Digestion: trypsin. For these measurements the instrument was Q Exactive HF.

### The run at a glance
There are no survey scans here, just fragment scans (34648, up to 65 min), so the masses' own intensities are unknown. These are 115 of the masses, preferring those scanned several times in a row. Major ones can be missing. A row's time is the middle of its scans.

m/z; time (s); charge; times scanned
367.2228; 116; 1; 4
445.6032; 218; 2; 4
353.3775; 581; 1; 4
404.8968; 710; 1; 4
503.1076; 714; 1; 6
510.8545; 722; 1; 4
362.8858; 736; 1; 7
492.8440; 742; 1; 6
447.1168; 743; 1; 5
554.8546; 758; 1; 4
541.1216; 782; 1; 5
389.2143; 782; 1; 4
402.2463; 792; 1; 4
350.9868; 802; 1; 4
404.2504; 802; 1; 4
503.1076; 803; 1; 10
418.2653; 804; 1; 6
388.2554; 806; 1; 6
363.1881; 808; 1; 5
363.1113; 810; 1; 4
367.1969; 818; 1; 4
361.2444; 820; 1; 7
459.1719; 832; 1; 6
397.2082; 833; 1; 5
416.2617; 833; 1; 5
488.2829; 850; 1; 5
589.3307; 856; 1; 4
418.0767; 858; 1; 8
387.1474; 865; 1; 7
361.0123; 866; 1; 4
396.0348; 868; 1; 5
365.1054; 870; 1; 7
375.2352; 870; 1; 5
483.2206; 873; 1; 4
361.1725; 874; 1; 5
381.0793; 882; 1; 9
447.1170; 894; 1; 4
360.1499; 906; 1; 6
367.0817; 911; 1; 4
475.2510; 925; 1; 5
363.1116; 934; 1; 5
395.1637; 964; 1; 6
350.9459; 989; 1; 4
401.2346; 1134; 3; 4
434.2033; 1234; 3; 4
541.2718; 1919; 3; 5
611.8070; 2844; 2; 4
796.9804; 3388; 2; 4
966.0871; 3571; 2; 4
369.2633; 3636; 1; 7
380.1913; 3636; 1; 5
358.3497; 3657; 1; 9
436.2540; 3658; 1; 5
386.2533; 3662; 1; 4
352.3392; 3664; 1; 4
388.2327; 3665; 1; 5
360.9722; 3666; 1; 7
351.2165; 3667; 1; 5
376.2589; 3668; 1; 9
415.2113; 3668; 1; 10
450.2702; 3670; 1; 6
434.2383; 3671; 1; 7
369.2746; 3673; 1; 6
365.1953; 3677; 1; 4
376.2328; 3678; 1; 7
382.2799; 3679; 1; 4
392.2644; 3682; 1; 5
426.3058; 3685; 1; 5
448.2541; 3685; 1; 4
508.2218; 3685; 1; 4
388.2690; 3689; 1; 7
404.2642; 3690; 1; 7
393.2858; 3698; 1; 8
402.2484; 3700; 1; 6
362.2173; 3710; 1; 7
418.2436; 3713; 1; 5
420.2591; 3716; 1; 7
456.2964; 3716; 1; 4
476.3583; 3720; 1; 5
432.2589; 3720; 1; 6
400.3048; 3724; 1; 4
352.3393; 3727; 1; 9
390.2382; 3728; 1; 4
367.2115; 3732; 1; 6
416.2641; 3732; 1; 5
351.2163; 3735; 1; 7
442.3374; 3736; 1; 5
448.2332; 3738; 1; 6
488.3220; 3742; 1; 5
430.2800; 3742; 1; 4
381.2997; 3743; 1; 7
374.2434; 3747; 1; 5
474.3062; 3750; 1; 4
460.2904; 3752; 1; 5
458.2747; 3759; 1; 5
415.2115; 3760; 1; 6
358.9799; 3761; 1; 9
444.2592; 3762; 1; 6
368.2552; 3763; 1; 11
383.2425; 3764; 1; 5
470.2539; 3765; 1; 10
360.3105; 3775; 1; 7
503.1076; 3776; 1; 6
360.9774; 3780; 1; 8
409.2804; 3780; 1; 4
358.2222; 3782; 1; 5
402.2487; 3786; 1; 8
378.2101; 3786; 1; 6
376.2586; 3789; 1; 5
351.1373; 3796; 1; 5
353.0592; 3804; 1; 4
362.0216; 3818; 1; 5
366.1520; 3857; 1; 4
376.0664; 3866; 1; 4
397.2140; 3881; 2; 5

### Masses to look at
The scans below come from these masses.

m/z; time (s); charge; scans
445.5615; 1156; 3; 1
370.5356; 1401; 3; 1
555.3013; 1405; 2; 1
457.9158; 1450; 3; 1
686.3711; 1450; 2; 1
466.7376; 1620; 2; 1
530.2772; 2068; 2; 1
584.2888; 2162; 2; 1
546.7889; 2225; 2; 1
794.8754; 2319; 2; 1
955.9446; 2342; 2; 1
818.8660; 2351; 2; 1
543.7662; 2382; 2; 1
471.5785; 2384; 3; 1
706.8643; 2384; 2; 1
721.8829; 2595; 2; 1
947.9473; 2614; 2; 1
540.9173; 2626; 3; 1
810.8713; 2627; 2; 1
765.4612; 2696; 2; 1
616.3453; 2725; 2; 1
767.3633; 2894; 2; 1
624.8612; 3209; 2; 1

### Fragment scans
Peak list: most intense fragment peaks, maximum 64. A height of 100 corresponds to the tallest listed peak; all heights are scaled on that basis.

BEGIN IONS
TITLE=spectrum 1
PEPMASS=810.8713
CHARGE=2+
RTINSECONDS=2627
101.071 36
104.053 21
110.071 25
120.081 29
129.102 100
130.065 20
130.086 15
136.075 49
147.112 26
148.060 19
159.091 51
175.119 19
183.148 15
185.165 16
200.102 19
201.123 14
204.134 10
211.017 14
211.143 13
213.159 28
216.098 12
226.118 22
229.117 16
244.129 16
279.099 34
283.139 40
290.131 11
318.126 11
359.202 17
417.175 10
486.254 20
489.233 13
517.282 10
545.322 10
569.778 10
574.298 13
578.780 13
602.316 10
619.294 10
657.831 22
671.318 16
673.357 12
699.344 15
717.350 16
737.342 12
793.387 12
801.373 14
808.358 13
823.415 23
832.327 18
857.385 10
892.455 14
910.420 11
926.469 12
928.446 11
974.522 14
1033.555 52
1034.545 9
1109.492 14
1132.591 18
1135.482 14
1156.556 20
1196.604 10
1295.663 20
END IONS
Matched peaks: 159.091 is W immonium; 279.099 is y2; 120.081 is F immonium; 110.071 is H immonium; 104.053 is M immonium; 1156.556 is b10; 486.254 is b4; 148.060 is y1; 832.327 is y6; 229.117 is b2; 201.123 is a2; 1135.482 is y9; 578.780 is b10^2+; 737.342 is b12^2+; 926.469 is b8; 569.778 is b10-H2O^2+; 417.175 is internal TEW
Peptide: IDKEGVFHTEWME
Certainty: firm

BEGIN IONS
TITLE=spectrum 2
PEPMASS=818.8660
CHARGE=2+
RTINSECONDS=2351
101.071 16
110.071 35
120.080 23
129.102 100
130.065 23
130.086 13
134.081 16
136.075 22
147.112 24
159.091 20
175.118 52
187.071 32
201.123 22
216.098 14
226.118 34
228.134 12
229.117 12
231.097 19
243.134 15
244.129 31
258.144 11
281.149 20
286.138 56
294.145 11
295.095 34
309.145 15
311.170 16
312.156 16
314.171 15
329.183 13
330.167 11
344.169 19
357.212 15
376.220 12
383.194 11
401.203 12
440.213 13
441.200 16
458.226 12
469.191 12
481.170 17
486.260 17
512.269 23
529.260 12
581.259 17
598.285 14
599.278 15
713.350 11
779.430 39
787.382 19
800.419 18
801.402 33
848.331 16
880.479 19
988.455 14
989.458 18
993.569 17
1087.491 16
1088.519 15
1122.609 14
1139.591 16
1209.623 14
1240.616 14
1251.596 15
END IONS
Compared with scan 1, the neutral mass is about 15.99 Da heavier. The peaks in common include scan 1's b2 and b4. Moved by the same mass: that scan's y2 to 295.095, y6 to 848.331.
Matched peaks: 110.071 is H immonium; 295.095 is y2; 120.080 is F immonium; 201.123 is a2; 159.091 is W immonium; 231.097 is y2-CH4SO; 481.170 is y3; 486.260 is b4; 848.331 is y6; 357.212 is b3; 229.117 is b2
Peptide: IDKEGVFHTEWM(+15.99)E
Certainty: firm

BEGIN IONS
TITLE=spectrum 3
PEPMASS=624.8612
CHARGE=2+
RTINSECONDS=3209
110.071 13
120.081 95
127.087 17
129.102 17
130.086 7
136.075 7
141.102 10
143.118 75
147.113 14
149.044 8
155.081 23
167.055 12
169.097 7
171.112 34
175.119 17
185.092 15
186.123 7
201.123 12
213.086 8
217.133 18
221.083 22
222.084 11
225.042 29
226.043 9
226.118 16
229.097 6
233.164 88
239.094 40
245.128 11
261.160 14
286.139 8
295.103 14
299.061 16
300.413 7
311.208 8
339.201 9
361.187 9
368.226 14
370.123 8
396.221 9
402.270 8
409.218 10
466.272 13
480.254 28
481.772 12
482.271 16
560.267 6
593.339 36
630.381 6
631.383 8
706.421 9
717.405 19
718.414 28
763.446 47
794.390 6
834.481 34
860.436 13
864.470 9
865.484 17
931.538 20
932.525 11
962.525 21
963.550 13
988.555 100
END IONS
Matched peaks: 988.555 is y10; 120.081 is F immonium; 233.164 is a2; 143.118 is internal IG-CO; 763.446 is y7; 593.339 is y5; 834.481 is y8; 171.112 is internal IG; 480.254 is y4; 155.081 is internal GP; 931.538 is y9; 175.119 is y1; 127.087 is internal GP-CO; 226.118 is internal GPA; 261.160 is b2; 466.272 is y9^2+; 409.218 is y3; 141.102 is internal PA-CO; 339.201 is internal IGPA; 706.421 is y6; 169.097 is internal PA; 136.075 is Y immonium
Peptide: FIGPAGLLAAYR
Certainty: firm

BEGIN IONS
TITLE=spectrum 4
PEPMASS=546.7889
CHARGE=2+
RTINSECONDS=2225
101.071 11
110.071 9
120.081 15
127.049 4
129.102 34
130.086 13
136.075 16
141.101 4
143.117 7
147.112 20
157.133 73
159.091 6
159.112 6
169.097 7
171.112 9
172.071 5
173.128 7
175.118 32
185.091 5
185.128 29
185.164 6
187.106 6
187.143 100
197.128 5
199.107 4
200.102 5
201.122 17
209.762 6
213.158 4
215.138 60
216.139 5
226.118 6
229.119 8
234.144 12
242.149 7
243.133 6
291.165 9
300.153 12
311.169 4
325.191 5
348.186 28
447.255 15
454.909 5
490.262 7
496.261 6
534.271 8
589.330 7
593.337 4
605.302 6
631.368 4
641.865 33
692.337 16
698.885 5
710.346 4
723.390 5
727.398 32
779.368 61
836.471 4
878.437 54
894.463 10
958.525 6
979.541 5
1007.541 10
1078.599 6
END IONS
Matched peaks: 187.143 is a2; 779.368 is y7; 215.138 is b2; 878.437 is y8; 175.118 is y1; 692.337 is y6; 534.271 is y4; 605.302 is y5; 496.261 is y9^2+; 197.128 is b2-H2O
Peptide: TLVSSAMIDR
Certainty: firm

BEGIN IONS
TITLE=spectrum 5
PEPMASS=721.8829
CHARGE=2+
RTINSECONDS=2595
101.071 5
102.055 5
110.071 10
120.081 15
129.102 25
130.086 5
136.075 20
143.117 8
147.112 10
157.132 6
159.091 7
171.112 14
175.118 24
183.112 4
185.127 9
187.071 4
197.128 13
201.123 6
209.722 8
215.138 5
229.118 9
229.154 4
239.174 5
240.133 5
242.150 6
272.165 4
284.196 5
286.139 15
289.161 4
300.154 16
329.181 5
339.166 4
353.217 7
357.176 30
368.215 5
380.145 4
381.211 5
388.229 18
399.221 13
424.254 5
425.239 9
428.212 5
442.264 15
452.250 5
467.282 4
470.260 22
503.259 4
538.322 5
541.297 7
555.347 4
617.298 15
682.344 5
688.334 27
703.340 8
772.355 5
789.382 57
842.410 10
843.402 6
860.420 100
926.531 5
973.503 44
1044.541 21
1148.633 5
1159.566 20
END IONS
Matched peaks: 860.420 is y8; 789.382 is y7; 973.503 is y9; 357.176 is internal GLDA; 688.334 is y6; 175.118 is y1; 470.260 is b5; 1044.541 is y10; 1159.566 is y11; 388.229 is y3; 300.154 is internal LDA; 286.139 is internal GLD; 442.264 is a5; 617.298 is y5; 171.112 is b2; 399.221 is b4; 842.410 is y8-H2O; 185.127 is internal AL; 229.118 is internal LD; 143.117 is a2; 201.123 is internal LD-CO; 157.132 is internal AL-CO; 284.196 is b3; 381.211 is b4-H2O; 452.250 is b5-H2O; 772.355 is y7-NH3; 187.071 is internal DA; 289.161 is y2; 503.259 is y4
Peptide: LGLDALATANDVNR
Certainty: firm

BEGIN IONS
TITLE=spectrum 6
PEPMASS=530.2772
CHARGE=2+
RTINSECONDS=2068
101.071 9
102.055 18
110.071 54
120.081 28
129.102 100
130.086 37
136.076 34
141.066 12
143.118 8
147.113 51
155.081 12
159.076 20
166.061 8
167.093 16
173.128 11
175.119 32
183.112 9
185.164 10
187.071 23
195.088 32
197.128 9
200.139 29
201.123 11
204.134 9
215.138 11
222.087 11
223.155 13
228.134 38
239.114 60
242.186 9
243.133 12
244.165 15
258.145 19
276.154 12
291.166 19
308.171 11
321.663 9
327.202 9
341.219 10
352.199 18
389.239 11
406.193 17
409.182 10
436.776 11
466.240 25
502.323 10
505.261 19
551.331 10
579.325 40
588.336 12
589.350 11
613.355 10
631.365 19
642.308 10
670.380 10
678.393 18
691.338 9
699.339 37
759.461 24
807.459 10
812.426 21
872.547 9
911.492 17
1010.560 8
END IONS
Matched peaks: -
Peptide: unidentified

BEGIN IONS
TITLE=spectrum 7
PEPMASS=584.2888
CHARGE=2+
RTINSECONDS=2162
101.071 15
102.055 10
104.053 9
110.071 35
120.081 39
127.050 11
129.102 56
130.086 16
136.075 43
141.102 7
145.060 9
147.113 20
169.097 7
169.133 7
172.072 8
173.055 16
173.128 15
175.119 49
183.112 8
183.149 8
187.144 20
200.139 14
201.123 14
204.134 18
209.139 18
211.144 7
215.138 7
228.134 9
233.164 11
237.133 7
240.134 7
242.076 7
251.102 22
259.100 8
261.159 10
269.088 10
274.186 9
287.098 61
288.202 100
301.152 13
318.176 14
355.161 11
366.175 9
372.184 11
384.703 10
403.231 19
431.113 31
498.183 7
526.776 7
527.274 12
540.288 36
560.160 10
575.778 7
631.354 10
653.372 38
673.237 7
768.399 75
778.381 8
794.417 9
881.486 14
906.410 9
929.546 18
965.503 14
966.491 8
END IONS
Matched peaks: 288.202 is y2; 768.399 is y6; 287.098 is b3; 175.119 is y1; 653.372 is y5; 540.288 is y4; 110.071 is H immonium; 403.231 is y3; 173.055 is b2; 200.139 is internal NI-CO; 881.486 is y7; 269.088 is b3-H2O; 384.703 is y6^2+; 366.175 is internal DLH; 145.060 is a2; 228.134 is internal NI; 259.100 is a3; 172.072 is internal GN; 575.778 is prec-NH3^2+; 498.183 is b5-NH3; 526.776 is y9^2+
Peptide: N(+0.98)GNIDLHDLR
Certainty: good
Other contenders: NGN(+0.98)IDLHDLR [speculative]

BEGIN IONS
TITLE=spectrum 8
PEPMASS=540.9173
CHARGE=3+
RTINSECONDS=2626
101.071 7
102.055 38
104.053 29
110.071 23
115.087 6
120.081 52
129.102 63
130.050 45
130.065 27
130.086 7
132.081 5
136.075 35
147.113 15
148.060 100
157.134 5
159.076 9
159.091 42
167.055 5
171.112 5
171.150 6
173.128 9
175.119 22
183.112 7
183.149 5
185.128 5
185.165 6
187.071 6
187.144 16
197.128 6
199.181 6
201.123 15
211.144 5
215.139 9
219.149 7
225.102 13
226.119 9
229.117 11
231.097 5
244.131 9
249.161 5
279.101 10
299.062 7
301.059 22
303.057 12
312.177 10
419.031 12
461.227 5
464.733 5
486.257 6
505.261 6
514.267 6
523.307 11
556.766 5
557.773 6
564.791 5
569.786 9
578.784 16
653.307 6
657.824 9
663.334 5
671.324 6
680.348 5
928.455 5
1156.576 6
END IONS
The same neutral mass as scan 1, in a different charge state and at about the same time. Recurring here: scan 1's b2, b4, b10, b10^2+, y1 and y2.
Matched peaks: 148.060 is y1; 120.081 is F immonium; 130.050 is y1-H2O; 159.091 is W immonium; 102.055 is E immonium; 104.053 is M immonium; 110.071 is H immonium; 578.784 is b10^2+; 201.123 is a2; 229.117 is b2; 279.101 is y2; 244.131 is internal DK; 159.076 is internal EG-CO; 569.786 is b10-H2O^2+; 514.267 is b9^2+; 486.257 is b4; 187.071 is internal EG; 1156.576 is b10; 505.261 is b9-H2O^2+; 231.097 is internal TE
Peptide: IDKEGVFHTEWME
Certainty: firm

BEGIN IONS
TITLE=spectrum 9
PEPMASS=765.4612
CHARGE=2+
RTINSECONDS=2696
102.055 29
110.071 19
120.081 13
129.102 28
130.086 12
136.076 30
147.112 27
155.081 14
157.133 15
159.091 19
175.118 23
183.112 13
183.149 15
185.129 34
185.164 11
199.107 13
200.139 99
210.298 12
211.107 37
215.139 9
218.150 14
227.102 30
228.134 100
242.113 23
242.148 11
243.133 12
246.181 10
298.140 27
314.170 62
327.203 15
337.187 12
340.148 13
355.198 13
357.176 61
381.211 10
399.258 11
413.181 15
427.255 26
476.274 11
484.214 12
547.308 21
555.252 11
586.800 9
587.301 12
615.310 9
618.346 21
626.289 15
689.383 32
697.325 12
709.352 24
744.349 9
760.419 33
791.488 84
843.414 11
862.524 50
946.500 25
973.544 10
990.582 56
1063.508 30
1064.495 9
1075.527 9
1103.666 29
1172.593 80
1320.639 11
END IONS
Matched peaks: 791.488 is y7; 314.170 is b3; 990.582 is y9; 862.524 is y8; 185.129 is b2; 102.055 is E immonium; 1103.666 is y10; 427.255 is b4; 175.118 is y1; 110.071 is H immonium; 157.133 is a2; 399.258 is a4
Peptide: LAELLQAPVVHALR
Certainty: firm
Likely also present: LPGSIGYVEYAYAK, 2+, precursor 765.90. Ions: 147.112 is y1; 218.150 is y2; 355.198 is b4; 381.211 is y3; 615.310 is y5; 1063.508 is y9; 1320.639 is y12

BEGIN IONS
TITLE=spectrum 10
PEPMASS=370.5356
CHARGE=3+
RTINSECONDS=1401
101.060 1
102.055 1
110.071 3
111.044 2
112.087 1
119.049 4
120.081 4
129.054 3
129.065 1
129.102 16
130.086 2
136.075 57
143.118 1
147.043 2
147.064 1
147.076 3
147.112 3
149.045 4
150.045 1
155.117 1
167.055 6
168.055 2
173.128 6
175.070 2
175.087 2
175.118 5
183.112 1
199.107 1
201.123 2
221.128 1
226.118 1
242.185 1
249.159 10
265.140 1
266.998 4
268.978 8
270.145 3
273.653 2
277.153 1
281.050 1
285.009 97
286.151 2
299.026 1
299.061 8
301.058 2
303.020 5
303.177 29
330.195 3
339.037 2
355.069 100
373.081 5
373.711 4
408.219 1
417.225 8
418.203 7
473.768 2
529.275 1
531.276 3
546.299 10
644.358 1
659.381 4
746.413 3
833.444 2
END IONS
Matched peaks: 136.075 is Y immonium; 303.177 is y2; 249.159 is a2; 546.299 is y4; 417.225 is y7^2+; 418.203 is y3; 175.118 is y1; 373.711 is y6^2+; 659.381 is y5; 746.413 is y6; 330.195 is y5^2+; 273.653 is y4^2+; 473.768 is y8^2+; 833.444 is y7; 286.151 is y2-NH3; 408.219 is y7-H2O^2+; 112.087 is R-NH3 immonium; 529.275 is y4-NH3; 277.153 is b2; 265.140 is y4-NH3^2+
Peptide: YLSSLKDQR
Certainty: firm

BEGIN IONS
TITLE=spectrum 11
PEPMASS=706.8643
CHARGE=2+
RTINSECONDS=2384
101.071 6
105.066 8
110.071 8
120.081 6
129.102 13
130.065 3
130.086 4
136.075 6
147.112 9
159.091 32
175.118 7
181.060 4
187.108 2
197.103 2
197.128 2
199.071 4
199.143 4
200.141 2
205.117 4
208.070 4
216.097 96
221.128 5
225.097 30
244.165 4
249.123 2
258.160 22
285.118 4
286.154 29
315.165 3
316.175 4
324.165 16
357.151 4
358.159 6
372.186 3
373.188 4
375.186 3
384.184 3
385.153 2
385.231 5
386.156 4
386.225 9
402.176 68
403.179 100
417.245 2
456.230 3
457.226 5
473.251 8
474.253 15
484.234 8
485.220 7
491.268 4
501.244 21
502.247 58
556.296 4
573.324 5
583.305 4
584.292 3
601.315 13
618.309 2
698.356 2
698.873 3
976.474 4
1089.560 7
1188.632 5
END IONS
Matched peaks: 225.097 is b2; 324.165 is b3; 129.102 is y1-H2O; 147.112 is y1; 110.071 is H immonium; 484.234 is b9^2+; 1089.560 is y10; 1188.632 is y11; 130.086 is y1-NH3; 976.474 is y9; 698.356 is prec-NH3^2+; 197.103 is a2; 618.309 is y6
Peptide: SHVINMLDGN(+0.98)ALK
Certainty: tentative

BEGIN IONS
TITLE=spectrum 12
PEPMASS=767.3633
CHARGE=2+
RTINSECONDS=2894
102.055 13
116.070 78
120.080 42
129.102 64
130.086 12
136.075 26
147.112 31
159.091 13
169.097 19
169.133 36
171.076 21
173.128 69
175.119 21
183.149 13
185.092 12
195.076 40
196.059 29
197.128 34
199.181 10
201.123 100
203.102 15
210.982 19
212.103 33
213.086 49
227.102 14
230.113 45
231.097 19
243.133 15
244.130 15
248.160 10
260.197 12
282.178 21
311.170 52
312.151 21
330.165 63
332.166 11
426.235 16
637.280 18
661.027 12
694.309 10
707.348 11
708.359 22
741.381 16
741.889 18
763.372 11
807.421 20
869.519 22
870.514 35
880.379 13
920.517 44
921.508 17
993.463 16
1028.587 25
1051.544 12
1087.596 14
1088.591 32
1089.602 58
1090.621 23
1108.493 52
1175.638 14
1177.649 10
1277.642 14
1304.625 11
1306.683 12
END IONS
Matched peaks: 116.070 is y1; 311.170 is y3-H2O; 1108.493 is b9; 213.086 is b2-H2O; 230.113 is y2; 212.103 is y2-H2O; 136.075 is Y immonium; 312.151 is y3-NH3; 231.097 is b2; 637.280 is b5; 993.463 is b8; 426.235 is y4; 203.102 is a2; 159.091 is W immonium; 880.379 is b7; 102.055 is E immonium; 1304.625 is b11; 694.309 is b6
Peptide: TEDKYGWLDPVNP
Certainty: firm

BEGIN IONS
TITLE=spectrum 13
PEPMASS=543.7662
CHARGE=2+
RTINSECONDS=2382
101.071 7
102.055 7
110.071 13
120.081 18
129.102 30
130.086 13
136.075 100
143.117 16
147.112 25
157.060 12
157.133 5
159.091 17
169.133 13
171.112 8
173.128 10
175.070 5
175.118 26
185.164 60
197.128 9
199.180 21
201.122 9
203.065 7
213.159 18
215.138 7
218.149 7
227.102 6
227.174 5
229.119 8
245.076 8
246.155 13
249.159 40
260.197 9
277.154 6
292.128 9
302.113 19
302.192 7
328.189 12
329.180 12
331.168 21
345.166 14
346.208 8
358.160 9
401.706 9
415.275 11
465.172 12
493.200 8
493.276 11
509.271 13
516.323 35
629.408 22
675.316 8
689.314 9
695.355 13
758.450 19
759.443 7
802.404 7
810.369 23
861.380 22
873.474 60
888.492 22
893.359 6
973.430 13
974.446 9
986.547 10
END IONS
Matched peaks: 136.075 is Y immonium; 249.159 is a2; 129.102 is y1-H2O; 147.112 is y1; 810.369 is y6; 159.091 is W immonium; 130.086 is y1-NH3; 695.355 is y5; 973.430 is y7; 509.271 is y4; 465.172 is internal YDW; 329.180 is y3-NH3; 201.122 is y2-NH3; 346.208 is y3; 218.149 is y2; 101.071 is Q immonium; 277.154 is b2
Peptide: IYDWYQAK
Certainty: firm

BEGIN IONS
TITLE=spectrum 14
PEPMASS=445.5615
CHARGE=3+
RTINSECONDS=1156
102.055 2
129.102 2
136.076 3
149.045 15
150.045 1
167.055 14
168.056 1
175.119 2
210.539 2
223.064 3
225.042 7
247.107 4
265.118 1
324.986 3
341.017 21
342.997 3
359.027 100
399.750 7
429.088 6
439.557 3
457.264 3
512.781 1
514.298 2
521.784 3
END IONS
Matched peaks: 399.750 is y6^2+; 136.076 is Y immonium; 521.784 is y8^2+; 439.557 is prec-H2O^3+; 457.264 is y7^2+; 102.055 is a1; 514.298 is y4; 175.119 is y1; 265.118 is a2; 512.781 is y8-H2O^2+
Peptide: EYEDKRPLER
Certainty: good

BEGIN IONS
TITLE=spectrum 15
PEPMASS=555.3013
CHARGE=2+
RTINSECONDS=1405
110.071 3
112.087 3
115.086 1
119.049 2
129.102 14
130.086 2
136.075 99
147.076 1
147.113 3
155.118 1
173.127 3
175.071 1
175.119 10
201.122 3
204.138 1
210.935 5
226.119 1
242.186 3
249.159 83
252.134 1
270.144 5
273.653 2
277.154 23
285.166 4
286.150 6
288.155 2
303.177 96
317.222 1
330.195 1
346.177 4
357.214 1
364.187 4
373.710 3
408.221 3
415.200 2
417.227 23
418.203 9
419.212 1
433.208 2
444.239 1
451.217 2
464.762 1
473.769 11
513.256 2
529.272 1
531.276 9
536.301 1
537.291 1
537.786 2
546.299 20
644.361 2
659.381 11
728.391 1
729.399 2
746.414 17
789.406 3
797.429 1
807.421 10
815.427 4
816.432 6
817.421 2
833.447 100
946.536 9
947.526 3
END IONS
Same neutral mass as scan 10, at another charge and at about the same time. The peaks in common include scan 10's y4^2+, y5, y5^2+, y6, y6^2+, y7, y7^2+ and y8^2+.
Matched peaks: 833.447 is y7; 136.075 is Y immonium; 303.177 is y2; 249.159 is a2; 277.154 is b2; 417.227 is y7^2+; 546.299 is y4; 746.414 is y6; 473.769 is y8^2+; 659.381 is y5; 175.119 is y1; 807.421 is b7; 418.203 is y3; 946.536 is y8; 286.150 is y2-NH3; 270.144 is internal LSS-H2O; 364.187 is b3; 346.177 is b3-H2O; 285.166 is y2-H2O; 373.710 is y6^2+; 201.122 is internal LS; 789.406 is b7-H2O; 408.221 is y7-H2O^2+; 173.127 is internal LS-CO; 112.087 is R-NH3 immonium; 242.186 is internal LK; 433.208 is b4-H2O; 273.653 is y4^2+; 451.217 is b4; 288.155 is internal LSS; 464.762 is y8-H2O^2+; 175.071 is internal SS; 330.195 is y5^2+; 147.076 is internal SS-CO; 357.214 is internal LKD; 529.272 is y4-NH3
Peptide: YLSSLKDQR
Certainty: firm

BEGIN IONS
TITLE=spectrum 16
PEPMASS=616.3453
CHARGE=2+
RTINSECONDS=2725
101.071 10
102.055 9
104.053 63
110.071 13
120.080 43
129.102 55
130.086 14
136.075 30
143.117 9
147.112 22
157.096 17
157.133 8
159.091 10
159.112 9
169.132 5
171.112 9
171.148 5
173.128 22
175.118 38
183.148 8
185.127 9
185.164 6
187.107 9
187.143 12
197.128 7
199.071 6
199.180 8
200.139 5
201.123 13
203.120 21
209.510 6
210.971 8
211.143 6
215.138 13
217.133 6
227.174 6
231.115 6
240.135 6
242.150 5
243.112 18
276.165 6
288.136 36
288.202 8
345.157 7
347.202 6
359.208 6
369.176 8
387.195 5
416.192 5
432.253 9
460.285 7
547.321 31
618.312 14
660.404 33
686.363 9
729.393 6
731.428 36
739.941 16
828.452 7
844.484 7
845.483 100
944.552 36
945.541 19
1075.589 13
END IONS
Matched peaks: 845.483 is y8; 104.053 is M immonium; 129.102 is a2; 175.118 is y1; 731.428 is y7; 288.136 is b3; 944.552 is y9; 660.404 is y6; 547.321 is y5; 173.128 is internal LS-CO; 203.120 is internal VM-CO; 157.096 is b2; 1075.589 is y10; 201.123 is internal LS; 185.127 is internal AL; 157.133 is internal AL-CO; 460.285 is y4; 345.157 is internal MVN; 828.452 is y8-NH3; 231.115 is internal VM; 347.202 is y3; 276.165 is y2; 416.192 is internal MVNA
Peptide: GVMVNALSLATR
Certainty: firm

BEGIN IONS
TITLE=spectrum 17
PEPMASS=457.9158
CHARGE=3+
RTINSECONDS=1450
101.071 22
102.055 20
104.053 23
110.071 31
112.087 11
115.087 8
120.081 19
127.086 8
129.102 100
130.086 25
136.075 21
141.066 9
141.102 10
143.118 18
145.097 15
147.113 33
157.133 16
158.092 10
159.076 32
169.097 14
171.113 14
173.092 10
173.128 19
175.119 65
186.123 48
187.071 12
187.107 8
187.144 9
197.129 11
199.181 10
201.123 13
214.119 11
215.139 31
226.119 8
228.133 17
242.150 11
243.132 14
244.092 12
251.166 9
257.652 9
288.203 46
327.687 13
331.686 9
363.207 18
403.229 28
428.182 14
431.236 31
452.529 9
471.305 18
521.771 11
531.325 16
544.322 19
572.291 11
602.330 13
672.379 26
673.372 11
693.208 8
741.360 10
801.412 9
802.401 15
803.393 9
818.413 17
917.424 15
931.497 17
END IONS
Matched peaks: 175.119 is y1; 186.123 is a2; 101.071 is Q immonium; 818.413 is y7; 931.497 is y8; 602.330 is y5; 521.771 is y9-NH3^2+; 112.087 is R-NH3 immonium; 214.119 is b2; 158.092 is y1-NH3
Peptide: NVVQLTDNQGKR
Certainty: good

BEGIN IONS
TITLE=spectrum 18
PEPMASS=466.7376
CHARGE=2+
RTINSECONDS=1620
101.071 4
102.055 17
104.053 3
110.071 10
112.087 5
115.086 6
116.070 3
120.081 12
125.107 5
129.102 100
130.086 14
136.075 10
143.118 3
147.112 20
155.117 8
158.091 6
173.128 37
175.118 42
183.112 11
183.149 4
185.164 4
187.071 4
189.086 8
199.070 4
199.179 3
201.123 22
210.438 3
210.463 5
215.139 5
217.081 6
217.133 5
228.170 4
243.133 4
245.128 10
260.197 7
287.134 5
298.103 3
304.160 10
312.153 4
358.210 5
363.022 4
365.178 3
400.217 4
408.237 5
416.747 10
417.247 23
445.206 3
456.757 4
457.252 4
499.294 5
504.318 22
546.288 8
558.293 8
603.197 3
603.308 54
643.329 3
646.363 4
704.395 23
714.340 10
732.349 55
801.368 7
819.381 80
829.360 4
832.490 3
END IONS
Matched peaks: 819.381 is y7; 732.349 is y6; 603.308 is y5; 175.118 is y1; 173.128 is a2; 417.247 is y3; 201.123 is b2; 102.055 is E immonium; 183.112 is b2-H2O; 714.340 is y6-H2O; 304.160 is y2; 189.086 is internal SE-CO; 546.288 is y4; 801.368 is y7-H2O; 158.091 is y1-NH3; 217.081 is internal SE; 215.139 is internal EL-CO; 112.087 is R-NH3 immonium; 287.134 is y2-NH3; 187.071 is internal EG; 243.133 is internal EL; 199.070 is internal SE-H2O; 312.153 is b3-H2O; 400.217 is y3-NH3
Peptide: LSEGELER
Certainty: firm

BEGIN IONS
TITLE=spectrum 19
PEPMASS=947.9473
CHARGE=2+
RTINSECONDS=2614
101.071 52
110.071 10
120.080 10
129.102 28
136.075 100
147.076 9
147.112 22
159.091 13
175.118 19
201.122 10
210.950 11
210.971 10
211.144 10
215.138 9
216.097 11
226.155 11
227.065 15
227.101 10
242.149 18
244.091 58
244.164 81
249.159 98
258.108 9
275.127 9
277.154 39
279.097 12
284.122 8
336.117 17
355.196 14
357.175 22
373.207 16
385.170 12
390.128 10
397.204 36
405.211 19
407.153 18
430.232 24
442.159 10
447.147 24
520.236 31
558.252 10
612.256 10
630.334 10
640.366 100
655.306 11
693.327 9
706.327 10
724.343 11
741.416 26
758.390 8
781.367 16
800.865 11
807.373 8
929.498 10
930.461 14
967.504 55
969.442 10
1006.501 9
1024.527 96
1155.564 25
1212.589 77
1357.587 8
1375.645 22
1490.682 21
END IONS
Matched peaks: 136.075 is Y immonium; 640.366 is y6; 249.159 is a2; 1024.527 is y10; 244.164 is y2; 1212.589 is y12; 244.091 is internal QD; 967.504 is y9; 101.071 is Q immonium; 277.154 is b2; 397.204 is internal PLGE; 520.236 is b4; 129.102 is y1-H2O; 741.416 is y7; 1155.564 is y11; 430.232 is y4; 357.175 is internal LQD; 1375.645 is y13; 147.112 is y1; 1490.682 is y14; 405.211 is b3; 407.153 is internal QDY; 242.149 is internal LQ; 336.117 is internal DYG; 373.207 is y3; 355.196 is y3-H2O; 385.170 is internal GPET; 279.097 is internal DY; 226.155 is y2-H2O; 216.097 is internal QD-CO; 800.865 is y15-H2O^2+; 211.144 is internal PL; 227.101 is internal PE; 284.122 is internal GPE
Peptide: YLQDYGMGPETPLGEPK
Certainty: firm

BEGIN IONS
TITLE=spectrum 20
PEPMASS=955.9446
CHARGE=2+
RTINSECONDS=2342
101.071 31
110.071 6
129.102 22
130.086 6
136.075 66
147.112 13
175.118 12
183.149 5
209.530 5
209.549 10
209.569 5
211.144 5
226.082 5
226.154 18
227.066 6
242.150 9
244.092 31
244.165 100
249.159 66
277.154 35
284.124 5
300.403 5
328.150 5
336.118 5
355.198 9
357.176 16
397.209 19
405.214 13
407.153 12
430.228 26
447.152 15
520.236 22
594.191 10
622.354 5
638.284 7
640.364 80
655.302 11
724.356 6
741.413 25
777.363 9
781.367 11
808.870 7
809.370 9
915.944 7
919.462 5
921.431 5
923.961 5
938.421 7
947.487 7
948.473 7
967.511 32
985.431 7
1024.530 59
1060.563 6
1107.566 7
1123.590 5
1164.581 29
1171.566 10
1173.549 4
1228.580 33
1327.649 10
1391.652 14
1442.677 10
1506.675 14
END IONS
Relative to scan 19, this peptide measures about 15.99 Da heavier. Shared peaks include that scan's b4, y1, y2, y4, y6, y7, y9 and y10. Shifted by that mass: scan 19's y11 to 1171.566, y12 to 1228.580, y13 to 1391.652, y14 to 1506.675.
Matched peaks: 244.165 is y2; 640.364 is y6; 136.075 is Y immonium; 249.159 is a2; 1024.530 is y10; 277.154 is b2; 1228.580 is y12; 967.511 is y9; 244.092 is internal QD; 101.071 is Q immonium; 1164.581 is y12-CH4SO; 430.228 is y4; 741.413 is y7; 520.236 is b4; 129.102 is y1-H2O; 397.209 is internal PLGE; 226.154 is y2-H2O; 357.176 is internal LQD; 1391.652 is y13; 1506.675 is y14; 147.112 is y1; 405.214 is b3; 407.153 is internal QDY; 1327.649 is y13-CH4SO; 1171.566 is y11; 1442.677 is y14-CH4SO; 809.370 is y15-H2O^2+ M+1; 242.150 is internal LQ; 355.198 is y3-H2O; 808.870 is y15-H2O^2+; 1107.566 is y11-CH4SO; 130.086 is y1-NH3; 183.149 is internal PL-CO; 211.144 is internal PL; 284.124 is internal GPE; 336.118 is internal DYG; 622.354 is y6-H2O; 328.150 is internal PET
Peptide: YLQDYGM(+15.99)GPETPLGEPK
Certainty: firm

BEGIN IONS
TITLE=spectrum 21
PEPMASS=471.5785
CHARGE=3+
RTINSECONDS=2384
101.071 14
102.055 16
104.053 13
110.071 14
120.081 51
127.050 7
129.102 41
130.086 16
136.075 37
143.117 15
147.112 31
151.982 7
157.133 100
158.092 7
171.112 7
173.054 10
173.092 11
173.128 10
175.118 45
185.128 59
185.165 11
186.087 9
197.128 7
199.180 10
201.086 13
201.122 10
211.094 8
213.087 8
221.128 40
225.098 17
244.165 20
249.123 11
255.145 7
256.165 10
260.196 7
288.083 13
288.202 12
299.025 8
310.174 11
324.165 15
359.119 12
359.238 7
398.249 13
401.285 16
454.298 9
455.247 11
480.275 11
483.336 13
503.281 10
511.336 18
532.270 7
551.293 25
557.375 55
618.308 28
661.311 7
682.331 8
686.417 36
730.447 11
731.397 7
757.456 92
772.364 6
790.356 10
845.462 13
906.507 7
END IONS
Matched peaks: 129.102 is y1-H2O; 147.112 is y1; 618.308 is y6; 551.293 is b5; 225.098 is b2; 130.086 is y1-NH3; 324.165 is b3; 110.071 is H immonium; 104.053 is M immonium; 503.281 is y5; 682.331 is b6; 260.196 is y2; 731.397 is y7
Peptide: SHVINMLDGN(+0.98)ALK
Certainty: good

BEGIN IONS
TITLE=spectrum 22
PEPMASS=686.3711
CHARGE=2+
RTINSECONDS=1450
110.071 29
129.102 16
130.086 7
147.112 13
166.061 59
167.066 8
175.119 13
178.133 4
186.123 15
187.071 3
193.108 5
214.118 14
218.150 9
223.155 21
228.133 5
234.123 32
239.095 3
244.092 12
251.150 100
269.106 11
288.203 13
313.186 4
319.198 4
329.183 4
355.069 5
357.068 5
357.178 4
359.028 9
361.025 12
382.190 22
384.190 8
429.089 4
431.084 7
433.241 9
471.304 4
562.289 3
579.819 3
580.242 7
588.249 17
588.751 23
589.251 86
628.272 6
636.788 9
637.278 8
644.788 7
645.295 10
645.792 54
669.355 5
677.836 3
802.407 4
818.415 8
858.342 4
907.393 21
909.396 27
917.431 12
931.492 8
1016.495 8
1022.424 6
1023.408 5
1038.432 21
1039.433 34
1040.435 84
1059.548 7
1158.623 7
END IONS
The same neutral mass as scan 17, at another charge and at about the same time. The peaks in common include that scan's b2, y1, y7 and y8.
Matched peaks: 186.123 is a2; 214.118 is b2; 175.119 is y1; 931.492 is y8; 818.415 is y7; 1059.548 is y9; 1158.623 is y10; 313.186 is b3; 579.819 is y10^2+
Peptide: NVVQLTDNQGKR
Certainty: good

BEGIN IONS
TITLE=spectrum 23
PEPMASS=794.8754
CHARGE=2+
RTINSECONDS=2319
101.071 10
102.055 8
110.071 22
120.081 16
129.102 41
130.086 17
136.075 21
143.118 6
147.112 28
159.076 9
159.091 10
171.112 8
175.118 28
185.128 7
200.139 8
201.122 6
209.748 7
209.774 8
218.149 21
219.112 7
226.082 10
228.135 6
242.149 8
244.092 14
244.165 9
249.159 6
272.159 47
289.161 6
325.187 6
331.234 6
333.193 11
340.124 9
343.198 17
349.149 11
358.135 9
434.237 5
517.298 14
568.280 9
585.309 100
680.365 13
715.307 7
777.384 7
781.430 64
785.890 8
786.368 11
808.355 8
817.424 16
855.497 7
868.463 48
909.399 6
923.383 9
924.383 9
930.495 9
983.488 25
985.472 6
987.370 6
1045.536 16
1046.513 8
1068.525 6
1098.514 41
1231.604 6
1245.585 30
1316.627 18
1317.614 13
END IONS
Matched peaks: -
Peptide: no reliable match

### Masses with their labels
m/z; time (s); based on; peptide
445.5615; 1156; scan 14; EYEDKRPLER
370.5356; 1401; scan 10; YLSSLKDQR
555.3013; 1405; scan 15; YLSSLKDQR
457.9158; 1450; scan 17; NVVQLTDNQGKR
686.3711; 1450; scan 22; NVVQLTDNQGKR
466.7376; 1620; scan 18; LSEGELER
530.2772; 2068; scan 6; unknown
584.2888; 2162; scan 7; N(+0.98)GNIDLHDLR (site uncertain)
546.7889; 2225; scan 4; TLVSSAMIDR
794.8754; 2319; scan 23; unknown
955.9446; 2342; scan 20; YLQDYGM(+15.99)GPETPLGEPK
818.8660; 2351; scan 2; IDKEGVFHTEWM(+15.99)E
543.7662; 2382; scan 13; IYDWYQAK
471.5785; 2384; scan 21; SHVINMLDGN(+0.98)ALK
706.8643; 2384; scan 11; SHVINMLDGN(+0.98)ALK (only a guess)
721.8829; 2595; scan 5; LGLDALATANDVNR
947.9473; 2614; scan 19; YLQDYGMGPETPLGEPK
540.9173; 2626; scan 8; IDKEGVFHTEWME
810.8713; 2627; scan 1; IDKEGVFHTEWME
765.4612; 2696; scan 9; LAELLQAPVVHALR
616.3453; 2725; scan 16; GVMVNALSLATR
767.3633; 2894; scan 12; TEDKYGWLDPVNP
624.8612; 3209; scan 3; FIGPAGLLAAYR